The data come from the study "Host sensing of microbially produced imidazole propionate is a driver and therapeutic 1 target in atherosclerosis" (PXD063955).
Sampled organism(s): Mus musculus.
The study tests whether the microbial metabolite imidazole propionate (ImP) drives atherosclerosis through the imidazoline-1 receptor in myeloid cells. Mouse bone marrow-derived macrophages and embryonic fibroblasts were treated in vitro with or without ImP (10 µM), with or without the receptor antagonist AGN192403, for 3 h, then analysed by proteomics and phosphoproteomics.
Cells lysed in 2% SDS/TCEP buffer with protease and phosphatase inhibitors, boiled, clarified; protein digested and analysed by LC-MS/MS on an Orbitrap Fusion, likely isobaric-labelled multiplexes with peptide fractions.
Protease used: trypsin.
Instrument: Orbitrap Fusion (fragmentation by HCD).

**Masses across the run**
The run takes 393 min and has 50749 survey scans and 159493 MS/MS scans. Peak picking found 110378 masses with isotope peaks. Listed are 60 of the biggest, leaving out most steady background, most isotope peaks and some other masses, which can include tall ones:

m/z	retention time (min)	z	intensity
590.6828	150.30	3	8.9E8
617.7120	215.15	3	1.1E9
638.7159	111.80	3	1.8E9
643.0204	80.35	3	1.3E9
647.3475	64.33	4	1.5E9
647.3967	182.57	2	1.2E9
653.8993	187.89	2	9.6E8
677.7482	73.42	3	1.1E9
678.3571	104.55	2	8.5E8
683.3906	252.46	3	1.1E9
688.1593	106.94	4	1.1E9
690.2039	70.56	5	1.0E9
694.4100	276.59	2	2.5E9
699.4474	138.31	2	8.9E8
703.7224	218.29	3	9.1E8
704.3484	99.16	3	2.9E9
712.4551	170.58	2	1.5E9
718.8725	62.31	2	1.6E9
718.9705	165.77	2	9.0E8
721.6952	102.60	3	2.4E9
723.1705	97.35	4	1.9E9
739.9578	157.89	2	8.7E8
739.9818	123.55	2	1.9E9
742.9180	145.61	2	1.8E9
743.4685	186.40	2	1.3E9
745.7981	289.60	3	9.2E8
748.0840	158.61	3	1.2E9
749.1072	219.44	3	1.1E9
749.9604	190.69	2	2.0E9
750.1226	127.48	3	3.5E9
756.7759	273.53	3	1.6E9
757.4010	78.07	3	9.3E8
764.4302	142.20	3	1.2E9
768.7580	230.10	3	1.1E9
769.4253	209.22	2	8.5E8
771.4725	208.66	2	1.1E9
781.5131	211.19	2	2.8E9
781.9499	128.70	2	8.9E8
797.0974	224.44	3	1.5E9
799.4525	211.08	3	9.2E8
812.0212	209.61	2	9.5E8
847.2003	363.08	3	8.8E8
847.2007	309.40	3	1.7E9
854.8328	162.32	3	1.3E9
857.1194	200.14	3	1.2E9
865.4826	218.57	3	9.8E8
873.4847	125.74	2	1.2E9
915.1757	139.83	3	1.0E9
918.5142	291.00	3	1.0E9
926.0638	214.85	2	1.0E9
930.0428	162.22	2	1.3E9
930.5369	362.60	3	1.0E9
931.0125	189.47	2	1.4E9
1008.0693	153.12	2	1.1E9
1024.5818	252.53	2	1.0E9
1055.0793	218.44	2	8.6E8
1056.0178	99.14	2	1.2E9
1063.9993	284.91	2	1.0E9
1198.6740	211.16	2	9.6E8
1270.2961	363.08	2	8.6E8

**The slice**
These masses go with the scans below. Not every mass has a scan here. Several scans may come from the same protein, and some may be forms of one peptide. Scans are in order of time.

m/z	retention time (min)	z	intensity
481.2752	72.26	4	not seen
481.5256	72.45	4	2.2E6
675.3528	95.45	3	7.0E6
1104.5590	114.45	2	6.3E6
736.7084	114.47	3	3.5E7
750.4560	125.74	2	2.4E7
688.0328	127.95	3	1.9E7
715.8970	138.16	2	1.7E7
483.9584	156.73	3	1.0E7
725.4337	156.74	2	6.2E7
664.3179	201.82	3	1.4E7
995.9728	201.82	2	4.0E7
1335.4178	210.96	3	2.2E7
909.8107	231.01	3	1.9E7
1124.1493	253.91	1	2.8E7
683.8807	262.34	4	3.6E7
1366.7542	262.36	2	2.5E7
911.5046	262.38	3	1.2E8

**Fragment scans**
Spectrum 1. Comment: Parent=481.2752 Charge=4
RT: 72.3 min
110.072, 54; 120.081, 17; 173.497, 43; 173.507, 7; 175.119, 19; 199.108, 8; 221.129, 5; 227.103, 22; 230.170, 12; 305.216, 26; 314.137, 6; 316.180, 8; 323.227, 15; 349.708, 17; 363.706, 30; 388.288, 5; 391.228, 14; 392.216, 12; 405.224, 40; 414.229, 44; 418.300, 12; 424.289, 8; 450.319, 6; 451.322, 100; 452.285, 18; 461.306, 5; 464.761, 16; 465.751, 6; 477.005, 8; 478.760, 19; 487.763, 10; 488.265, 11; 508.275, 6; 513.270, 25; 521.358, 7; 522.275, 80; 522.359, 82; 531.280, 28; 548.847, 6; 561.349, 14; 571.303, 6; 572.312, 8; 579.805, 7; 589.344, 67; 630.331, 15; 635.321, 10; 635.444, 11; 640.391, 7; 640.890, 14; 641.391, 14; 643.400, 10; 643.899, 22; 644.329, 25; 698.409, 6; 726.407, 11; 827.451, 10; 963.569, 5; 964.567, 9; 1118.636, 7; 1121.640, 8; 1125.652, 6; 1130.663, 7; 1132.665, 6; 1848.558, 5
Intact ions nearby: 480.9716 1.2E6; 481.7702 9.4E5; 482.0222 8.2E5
What each peak is:
110.072  imm. H
120.081  imm. F
199.108  internal PE-CO
227.103  internal PE
305.216  tag ion
314.137  internal SPE
363.706  b(3)^2
405.224  b(4)-H2O^2
414.229  b(4)^2
424.289  a(1)
451.322  y(1)
452.285  b(1)
478.760  b(5)-H2O^2
487.763  b(5)^2
488.265  b(5)^2 iso1
522.275  b(6)-H2O^2
522.359  y(2)
531.280  b(6)^2
561.349  a(2)
579.805  b(7)^2
589.344  b(2)
635.321  b(8)-H2O^2
635.444  y(3)
644.329  b(8)^2
698.409  a(3)
726.407  b(3)
827.451  b(4)
Plausible peptides: {"[TMTpro]-FHHTFSPEIAK[TMTpro]": "confident"}

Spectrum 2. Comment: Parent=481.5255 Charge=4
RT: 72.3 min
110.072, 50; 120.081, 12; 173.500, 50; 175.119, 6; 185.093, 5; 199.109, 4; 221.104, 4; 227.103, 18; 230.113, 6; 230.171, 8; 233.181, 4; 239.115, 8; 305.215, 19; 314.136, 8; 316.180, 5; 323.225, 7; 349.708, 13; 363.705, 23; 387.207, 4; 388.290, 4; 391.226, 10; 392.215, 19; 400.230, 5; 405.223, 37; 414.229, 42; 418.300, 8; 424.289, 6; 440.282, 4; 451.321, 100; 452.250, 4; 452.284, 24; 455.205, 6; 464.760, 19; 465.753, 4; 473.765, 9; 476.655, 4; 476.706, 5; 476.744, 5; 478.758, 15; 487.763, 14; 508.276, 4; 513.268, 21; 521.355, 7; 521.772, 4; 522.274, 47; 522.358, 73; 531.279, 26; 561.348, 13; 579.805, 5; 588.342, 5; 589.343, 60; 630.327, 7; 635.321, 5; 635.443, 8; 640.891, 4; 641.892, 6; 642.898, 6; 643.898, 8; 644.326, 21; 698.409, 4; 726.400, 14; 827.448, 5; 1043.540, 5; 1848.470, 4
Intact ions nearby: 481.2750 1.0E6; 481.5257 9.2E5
What each peak is:
110.072  imm. H
120.081  imm. F
185.093  internal SP
199.109  internal PE-CO
221.104  internal HT-H2O
227.103  internal PE
239.115  internal HT
305.215  tag ion
314.136  internal SPE
363.705  b(3)^2
405.223  b(4)-H2O^2
414.229  b(4)^2
424.289  a(1)
451.321  y(1)
452.284  b(1)
478.758  b(5)-H2O^2
487.763  b(5)^2
522.274  b(6)-H2O^2
522.358  y(2)
531.279  b(6)^2
561.348  a(2)
579.805  b(7)^2
589.343  b(2)
635.321  b(8)-H2O^2
635.443  y(3)
644.326  b(8)^2
698.409  a(3)
726.400  b(3)
827.448  b(4)
1043.540  b(6)-H2O
Plausible peptides: {"[TMTpro]-FHHTFSPEIAK[TMTpro] picked at isotope +1": "confident"}

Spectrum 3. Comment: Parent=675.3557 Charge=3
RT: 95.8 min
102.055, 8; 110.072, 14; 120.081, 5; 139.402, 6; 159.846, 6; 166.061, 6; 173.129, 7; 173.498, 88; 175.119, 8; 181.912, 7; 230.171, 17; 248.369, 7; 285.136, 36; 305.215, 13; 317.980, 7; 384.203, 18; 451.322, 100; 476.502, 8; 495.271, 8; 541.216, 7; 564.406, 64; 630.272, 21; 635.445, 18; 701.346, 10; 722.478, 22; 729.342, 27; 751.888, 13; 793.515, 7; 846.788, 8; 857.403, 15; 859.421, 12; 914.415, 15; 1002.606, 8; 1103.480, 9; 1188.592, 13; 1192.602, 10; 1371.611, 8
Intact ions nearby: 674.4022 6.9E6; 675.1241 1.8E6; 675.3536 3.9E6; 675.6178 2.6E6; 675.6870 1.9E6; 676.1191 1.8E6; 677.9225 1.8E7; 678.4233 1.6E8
What each peak is:
102.055  imm. E
110.072  imm. H
120.081  imm. F
285.136  b(2)
305.215  tag ion
384.203  b(3)
451.322  y(1)
564.406  y(2)
630.272  b(5)
635.445  y(3)
701.346  a(6)
722.478  y(4)
729.342  b(6)
793.515  y(5)
857.403  b(7)
914.415  b(8)
1371.611  b(13)-H2O
Plausible peptides: {"FHVMDVQGSTEASAIK[TMTpro]": "confident"}

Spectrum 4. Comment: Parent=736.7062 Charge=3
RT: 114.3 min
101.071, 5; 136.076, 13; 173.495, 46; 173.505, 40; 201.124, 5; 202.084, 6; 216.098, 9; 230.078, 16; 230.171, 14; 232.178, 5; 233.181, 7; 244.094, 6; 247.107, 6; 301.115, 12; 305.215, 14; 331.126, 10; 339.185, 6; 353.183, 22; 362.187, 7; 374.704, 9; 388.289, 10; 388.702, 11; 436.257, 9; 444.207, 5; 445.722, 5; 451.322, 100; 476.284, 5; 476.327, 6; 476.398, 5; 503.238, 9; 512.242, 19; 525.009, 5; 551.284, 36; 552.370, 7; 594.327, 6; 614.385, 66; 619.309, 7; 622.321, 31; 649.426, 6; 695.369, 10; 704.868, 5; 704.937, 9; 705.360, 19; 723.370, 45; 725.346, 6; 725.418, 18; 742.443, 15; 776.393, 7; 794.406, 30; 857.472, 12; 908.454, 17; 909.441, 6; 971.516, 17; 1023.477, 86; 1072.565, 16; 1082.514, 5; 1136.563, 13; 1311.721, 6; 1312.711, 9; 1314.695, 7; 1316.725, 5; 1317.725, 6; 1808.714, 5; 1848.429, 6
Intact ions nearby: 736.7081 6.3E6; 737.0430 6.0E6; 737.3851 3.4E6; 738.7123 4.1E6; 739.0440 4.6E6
What each peak is:
101.071  imm. Q
136.076  imm. Y
202.084  internal ND-CO
216.098  internal TN
230.078  internal ND
244.094  internal DQ
301.115  internal AND
305.215  tag ion
331.126  internal TND
436.257  b(1)
451.322  y(1)
551.284  b(2)
594.327  a(3)
614.385  y(2)
622.321  b(3)
705.360  b(4)-H2O
723.370  b(4)
725.418  y(3)-NH3
742.443  y(3)
776.393  b(5)-H2O
794.406  b(5)
857.472  y(4)
908.454  b(6)
971.516  y(5)
1023.477  b(7)
1072.565  y(6)
1136.563  b(8)
Plausible peptides: {"[TMTpro]-MDATANDITNDQYK[TMTpro]": "confident"}

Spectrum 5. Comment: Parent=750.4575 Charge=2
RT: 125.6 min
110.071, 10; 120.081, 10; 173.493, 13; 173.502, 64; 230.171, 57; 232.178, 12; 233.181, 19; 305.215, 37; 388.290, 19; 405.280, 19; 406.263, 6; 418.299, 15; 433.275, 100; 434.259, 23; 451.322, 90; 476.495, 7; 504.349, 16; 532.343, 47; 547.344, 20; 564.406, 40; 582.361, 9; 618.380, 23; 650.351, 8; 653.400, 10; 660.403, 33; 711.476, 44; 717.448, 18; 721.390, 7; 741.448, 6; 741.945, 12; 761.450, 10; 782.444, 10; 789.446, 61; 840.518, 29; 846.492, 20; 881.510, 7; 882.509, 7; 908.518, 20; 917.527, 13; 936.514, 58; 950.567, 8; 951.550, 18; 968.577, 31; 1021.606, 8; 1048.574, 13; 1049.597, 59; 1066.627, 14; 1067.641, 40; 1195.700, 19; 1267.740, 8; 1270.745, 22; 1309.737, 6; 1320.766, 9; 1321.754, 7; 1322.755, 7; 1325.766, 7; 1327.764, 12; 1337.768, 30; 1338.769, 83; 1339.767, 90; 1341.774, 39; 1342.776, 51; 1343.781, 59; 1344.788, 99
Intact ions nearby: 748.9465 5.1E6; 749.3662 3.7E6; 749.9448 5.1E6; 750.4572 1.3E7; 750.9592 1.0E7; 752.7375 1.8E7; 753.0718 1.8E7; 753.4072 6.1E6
What each peak is:
120.081  imm. F
305.215  tag ion
405.280  a(1)
433.275  b(1)
451.322  y(1)
504.349  a(2)
532.343  b(2)
564.406  y(2)
660.403  b(3)
711.476  y(3)
741.448  prec-H2O^2
741.945  prec-NH3^2
761.450  a(4)
789.446  b(4)
840.518  y(4)
908.518  a(5)
936.514  b(5)
950.567  y(5)-H2O
951.550  y(5)-NH3
968.577  y(5)
1021.606  a(6)
1049.597  b(6)
1067.641  y(6)
Plausible peptides: {"[TMTpro]-QVQEFLK[TMTpro]": "confident"}

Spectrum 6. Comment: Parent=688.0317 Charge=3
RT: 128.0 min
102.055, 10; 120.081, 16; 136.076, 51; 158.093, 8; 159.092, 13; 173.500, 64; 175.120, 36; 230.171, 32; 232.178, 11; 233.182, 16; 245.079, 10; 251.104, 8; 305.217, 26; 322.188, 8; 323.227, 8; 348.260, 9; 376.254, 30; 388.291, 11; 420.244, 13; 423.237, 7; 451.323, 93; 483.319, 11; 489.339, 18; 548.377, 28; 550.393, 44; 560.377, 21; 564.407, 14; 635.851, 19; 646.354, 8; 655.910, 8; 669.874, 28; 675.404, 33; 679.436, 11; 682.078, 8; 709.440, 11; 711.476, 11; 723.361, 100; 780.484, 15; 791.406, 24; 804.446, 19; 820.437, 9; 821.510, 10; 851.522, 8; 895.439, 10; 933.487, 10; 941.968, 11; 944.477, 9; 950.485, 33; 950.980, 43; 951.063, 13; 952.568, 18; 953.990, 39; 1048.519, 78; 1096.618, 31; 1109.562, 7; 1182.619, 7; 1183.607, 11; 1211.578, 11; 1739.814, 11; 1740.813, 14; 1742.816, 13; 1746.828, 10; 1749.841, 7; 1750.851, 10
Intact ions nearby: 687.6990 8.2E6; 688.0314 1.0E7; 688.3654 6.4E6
What each peak is:
102.055  imm. E
136.076  imm. Y
305.217  tag ion
348.260  a(1)
376.254  b(1)
451.323  y(1)
489.339  b(2)
550.393  y(2)
560.377  b(3)
675.404  b(4)
679.436  y(3)
780.484  y(4)
804.446  b(5)
851.522  y(5)
933.487  b(6)
1048.519  b(7)
1211.578  b(8)
Plausible peptides: {"[TMTpro]-AIADEEDYATEVK[TMTpro]": "confident"}

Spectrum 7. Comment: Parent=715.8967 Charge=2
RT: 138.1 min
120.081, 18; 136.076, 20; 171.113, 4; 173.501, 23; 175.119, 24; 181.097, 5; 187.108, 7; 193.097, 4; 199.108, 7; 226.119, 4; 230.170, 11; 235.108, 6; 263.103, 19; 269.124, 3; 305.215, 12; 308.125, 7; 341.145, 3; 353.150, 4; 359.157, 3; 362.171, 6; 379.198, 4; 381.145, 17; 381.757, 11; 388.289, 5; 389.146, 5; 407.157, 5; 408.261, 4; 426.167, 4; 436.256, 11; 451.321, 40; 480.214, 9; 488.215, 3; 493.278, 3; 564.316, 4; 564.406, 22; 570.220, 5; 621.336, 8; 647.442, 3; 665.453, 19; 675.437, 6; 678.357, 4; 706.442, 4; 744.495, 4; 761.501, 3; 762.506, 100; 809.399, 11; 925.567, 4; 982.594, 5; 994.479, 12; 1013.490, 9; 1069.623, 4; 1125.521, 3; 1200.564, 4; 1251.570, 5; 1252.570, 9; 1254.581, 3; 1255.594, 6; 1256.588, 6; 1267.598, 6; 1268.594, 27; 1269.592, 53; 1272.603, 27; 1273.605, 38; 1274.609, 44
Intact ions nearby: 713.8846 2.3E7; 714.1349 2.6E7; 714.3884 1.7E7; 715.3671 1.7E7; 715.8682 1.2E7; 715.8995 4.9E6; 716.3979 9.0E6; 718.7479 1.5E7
What each peak is:
120.081  imm. F
136.076  imm. Y
235.108  a(2)
263.103  b(2)
305.215  tag ion
308.125  internal SGY
359.157  internal DVSG
362.171  b(3)
451.321  y(1)
488.215  b(5)-H2O
564.406  y(2)
647.442  y(3)-H2O
665.453  y(3)
744.495  y(4)-H2O
762.506  y(4)
925.567  y(5)
982.594  y(6)
1069.623  y(7)
Plausible peptides: {"FDVSGYPTIK[TMTpro]": "tentative", "FDVSGYPTLK[TMTpro]": "tentative"}

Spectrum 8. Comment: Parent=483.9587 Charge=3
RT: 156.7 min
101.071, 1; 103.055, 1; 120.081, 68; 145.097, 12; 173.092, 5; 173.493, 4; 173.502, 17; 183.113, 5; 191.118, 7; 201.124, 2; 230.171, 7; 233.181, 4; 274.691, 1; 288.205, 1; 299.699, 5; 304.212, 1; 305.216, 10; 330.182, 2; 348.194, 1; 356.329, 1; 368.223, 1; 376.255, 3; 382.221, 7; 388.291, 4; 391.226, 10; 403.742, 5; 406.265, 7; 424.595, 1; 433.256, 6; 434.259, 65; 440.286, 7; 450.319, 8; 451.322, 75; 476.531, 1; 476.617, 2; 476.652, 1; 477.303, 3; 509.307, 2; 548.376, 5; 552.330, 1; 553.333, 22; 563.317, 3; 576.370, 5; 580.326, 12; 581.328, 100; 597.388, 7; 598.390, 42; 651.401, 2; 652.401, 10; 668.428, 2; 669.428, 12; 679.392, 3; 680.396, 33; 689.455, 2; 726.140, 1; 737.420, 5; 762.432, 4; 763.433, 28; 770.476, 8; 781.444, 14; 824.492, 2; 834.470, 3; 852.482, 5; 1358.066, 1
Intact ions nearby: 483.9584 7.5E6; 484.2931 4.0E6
What each peak is:
120.081  imm. F
145.097  internal TA-CO
173.092  internal TA
183.113  internal VT-H2O
201.124  internal VT
299.699  y(2)^2
305.216  tag ion
330.182  internal FVT-H2O
348.194  internal FVT
406.265  a(1)
434.259  b(1)
451.322  y(1)
553.333  a(2)
563.317  b(2)-H2O
581.328  b(2)
598.390  y(2)
652.401  a(3)
669.428  y(3)
680.396  b(3)
763.433  b(4)-H2O
770.476  y(4)
781.444  b(4)
824.492  a(5)
834.470  b(5)-H2O
852.482  b(5)
Plausible peptides: {"[TMTpro]-EFVTAFK[TMTpro]": "confident"}

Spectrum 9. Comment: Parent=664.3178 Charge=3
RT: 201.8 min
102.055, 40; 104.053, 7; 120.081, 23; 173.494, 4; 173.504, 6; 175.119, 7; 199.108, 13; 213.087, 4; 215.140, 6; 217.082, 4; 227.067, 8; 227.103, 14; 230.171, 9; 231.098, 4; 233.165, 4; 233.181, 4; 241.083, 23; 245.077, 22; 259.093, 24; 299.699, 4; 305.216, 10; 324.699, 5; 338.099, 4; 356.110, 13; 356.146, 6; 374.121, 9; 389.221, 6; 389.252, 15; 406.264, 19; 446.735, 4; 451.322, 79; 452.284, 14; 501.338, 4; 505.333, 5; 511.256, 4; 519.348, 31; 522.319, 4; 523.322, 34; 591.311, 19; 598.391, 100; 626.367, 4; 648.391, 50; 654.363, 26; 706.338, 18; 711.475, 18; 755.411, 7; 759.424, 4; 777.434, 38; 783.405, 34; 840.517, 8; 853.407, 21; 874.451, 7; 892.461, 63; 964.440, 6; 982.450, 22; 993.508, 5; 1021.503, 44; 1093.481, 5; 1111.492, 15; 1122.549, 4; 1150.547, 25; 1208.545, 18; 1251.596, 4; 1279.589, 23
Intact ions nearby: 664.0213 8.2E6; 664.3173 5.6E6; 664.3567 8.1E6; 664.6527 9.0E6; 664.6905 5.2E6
What each peak is:
102.055  imm. E
104.053  imm. M
120.081  imm. F
175.119  y(1)
305.216  tag ion
356.146  internal EPE
389.252  y(3)
452.284  b(1)
523.322  b(2)
591.311  y(5)
626.367  a(3)
654.363  b(3)
706.338  y(6)
755.411  a(4)
783.405  b(4)
853.407  y(7)
964.440  y(8)-H2O
982.450  y(8)
1093.481  y(9)-H2O
1111.492  y(9)
1208.545  y(10)
Plausible peptides: {"[TMTpro]-FAMEPEEFDSDTLR": "confident"}
Apparently also in the isolation window: [TMTpro]-TLEEDEEELFK[TMTpro]/3 at m/z 664.02, with y(1) 451.322, b(2) 519.348, y(2) 598.391, b(3) 648.391, y(3) 711.475, b(4) 777.434, y(4) 840.517, b(5) 892.461, b(6) 1021.503, b(7) 1150.547, b(8) 1279.589

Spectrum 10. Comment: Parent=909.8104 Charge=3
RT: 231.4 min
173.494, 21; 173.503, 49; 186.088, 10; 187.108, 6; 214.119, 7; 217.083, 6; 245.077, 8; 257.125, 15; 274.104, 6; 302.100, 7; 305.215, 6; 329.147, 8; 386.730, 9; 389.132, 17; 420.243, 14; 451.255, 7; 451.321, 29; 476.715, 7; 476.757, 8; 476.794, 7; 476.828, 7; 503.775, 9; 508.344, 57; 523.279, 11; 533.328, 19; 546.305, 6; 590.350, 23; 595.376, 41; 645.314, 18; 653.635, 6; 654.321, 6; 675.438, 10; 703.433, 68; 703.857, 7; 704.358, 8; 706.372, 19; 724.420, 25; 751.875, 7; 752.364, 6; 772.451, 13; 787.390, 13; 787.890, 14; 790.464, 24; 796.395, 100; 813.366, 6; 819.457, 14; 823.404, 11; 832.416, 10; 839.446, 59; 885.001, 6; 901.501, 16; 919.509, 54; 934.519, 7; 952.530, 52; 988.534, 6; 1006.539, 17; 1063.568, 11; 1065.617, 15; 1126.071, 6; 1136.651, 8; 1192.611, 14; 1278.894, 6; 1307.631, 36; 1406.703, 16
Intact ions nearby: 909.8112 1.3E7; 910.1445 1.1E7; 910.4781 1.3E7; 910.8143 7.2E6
What each peak is:
186.088  internal NA
214.119  internal VN
217.083  internal SE
245.077  internal ED
257.125  internal NAA
274.104  internal ESG
302.100  internal GED
305.215  tag ion
329.147  internal DVN
389.132  internal SGED
420.243  b(1)
451.321  y(1)
508.344  y(2)
533.328  b(2)
590.350  b(3)
595.376  y(3)
675.438  a(4)
703.433  b(4)
724.420  y(4)
772.451  b(5)-H2O
790.464  b(5)
839.446  y(5)
901.501  b(6)-H2O
919.509  b(6)
934.519  y(6)-H2O
952.530  y(6)
988.534  b(7)-H2O
1006.539  b(7)
1063.568  b(8)
1065.617  y(7)
1136.651  y(8)
1192.611  b(9)
1307.631  b(10)
1406.703  b(11)
Plausible peptides: {"[TMTpro]-DLGLSESGEDVNAAILDESGK[TMTpro]": "confident"}

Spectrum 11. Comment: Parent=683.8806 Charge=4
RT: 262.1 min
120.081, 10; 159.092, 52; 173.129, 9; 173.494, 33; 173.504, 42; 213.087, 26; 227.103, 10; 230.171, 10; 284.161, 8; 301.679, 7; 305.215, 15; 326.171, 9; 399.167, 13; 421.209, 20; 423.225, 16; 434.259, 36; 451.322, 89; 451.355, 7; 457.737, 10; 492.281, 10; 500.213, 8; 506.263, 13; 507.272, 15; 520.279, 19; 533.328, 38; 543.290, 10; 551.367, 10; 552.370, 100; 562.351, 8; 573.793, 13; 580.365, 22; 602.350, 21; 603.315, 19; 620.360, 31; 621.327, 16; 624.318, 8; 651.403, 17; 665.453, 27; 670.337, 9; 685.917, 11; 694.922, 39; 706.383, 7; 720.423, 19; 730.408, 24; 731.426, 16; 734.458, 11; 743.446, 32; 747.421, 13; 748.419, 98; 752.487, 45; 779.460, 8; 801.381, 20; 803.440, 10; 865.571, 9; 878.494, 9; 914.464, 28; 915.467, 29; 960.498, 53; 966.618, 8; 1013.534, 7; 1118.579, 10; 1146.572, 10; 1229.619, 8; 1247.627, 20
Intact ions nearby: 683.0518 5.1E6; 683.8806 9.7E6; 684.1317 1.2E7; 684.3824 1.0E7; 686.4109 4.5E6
What each peak is:
159.092  imm. W
213.087  internal PD
227.103  internal PE
305.215  tag ion
326.171  internal PEV
399.167  internal PDW
421.209  internal PPPE
423.225  internal PPEV
434.259  b(1)
451.322  y(1)
500.213  internal PDWT
520.279  internal PPPEV
533.328  b(2)
552.370  y(2)
602.350  b(3)-H2O
620.360  b(3)
621.327  internal PPPEVT
665.453  y(3)
685.917  y(10)-H2O^2
694.922  y(10)^2
720.423  a(4)
730.408  b(4)-H2O
743.446  y(11)^2
748.419  b(4)
752.487  y(4)
865.571  y(5)
878.494  y(13)-NH3^2
960.498  b(6)
966.618  y(6)
1118.579  a(7)
1146.572  b(7)
1229.619  b(8)-H2O
1247.627  b(8)
Plausible peptides: {"[TMTpro]-EVSQPDWTPPPEVTLSLTK[TMTpro]": "confident"}
Apparently also in the isolation window: [TMTpro]-YSDMIVAAIQAEK[TMTpro]/3 at m/z 683.05, with y(2) 580.365, y(3) 651.403, b(3) 670.337, y(4) 779.460, b(4) 801.381, b(5) 914.464, b(6) 1013.534

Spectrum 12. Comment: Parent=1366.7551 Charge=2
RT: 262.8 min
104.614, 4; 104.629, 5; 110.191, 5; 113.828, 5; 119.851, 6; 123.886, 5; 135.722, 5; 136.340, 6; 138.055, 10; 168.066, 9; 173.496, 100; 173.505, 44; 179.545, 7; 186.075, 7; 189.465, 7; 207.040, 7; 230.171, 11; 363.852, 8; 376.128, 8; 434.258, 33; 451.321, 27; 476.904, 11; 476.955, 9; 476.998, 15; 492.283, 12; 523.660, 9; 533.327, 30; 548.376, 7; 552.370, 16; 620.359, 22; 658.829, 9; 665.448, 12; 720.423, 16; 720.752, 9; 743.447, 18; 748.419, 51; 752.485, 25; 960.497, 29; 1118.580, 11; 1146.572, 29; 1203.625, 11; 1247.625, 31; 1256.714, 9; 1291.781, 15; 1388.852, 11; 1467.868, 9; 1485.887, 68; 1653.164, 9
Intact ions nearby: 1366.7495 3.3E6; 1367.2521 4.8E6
Same neutral mass as scan 11, at another charge. Shared peaks include scan 11's b(6), b(7), b(8), y(1), y(2), y(3), y(4) and y(11)^2.
What each peak is:
434.258  b(1)
451.321  y(1)
533.327  b(2)
552.370  y(2)
620.359  b(3)
665.448  y(3)
720.423  a(4)
743.447  y(11)^2
748.419  b(4)
752.485  y(4)
960.497  b(6)
1118.580  a(7)
1146.572  b(7)
1247.625  b(8)
1291.781  y(9)
1467.868  y(11)-H2O
1485.887  y(11)
Plausible peptides: {"[TMTpro]-EVSQPDWTPPPEVTLSLTK[TMTpro]": "confident"}

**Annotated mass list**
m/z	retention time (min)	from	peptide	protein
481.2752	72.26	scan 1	[TMTpro]-FHHTFSPEIAK[TMTpro]	Pdia4
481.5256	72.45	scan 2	[TMTpro]-FHHTFSPEIAK[TMTpro] picked at isotope +1	Pdia4
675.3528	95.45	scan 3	FHVMDVQGSTEASAIK[TMTpro]	Pdia4
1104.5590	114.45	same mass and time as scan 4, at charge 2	[TMTpro]-MDATANDITNDQYK[TMTpro]	Pdia4
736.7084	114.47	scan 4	[TMTpro]-MDATANDITNDQYK[TMTpro]	Pdia4
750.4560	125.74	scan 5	[TMTpro]-QVQEFLK[TMTpro]	Pdia4
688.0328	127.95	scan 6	[TMTpro]-AIADEEDYATEVK[TMTpro]	Pdia4
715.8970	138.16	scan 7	FDVSGYPTIK[TMTpro] (I or L uncertain)	Pdia4
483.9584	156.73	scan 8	[TMTpro]-EFVTAFK[TMTpro]	Pdia4
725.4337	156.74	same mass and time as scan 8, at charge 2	[TMTpro]-EFVTAFK[TMTpro]	Pdia4
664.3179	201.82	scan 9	[TMTpro]-FAMEPEEFDSDTLR	Pdia4
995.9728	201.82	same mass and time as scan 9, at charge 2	[TMTpro]-FAMEPEEFDSDTLR	Pdia4
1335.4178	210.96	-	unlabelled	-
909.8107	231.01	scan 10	[TMTpro]-DLGLSESGEDVNAAILDESGK[TMTpro]	Pdia4
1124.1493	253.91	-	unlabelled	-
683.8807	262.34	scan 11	[TMTpro]-EVSQPDWTPPPEVTLSLTK[TMTpro]	Pdia4
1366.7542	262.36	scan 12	[TMTpro]-EVSQPDWTPPPEVTLSLTK[TMTpro]	Pdia4
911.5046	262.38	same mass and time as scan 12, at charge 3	[TMTpro]-EVSQPDWTPPPEVTLSLTK[TMTpro]	Pdia4

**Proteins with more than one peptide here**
- Scans 1, 2, 3, 4, 5, 6, 7, 8, 9, 10, 11 and 12: 10 peptides of Protein disulfide-isomerase A4 (Pdia4, P08003). These scans cover residues 125-134, 159-177, 288-294, 329-339, 364-379, 444-477, 479-499 and 576-589 of its 638 residues.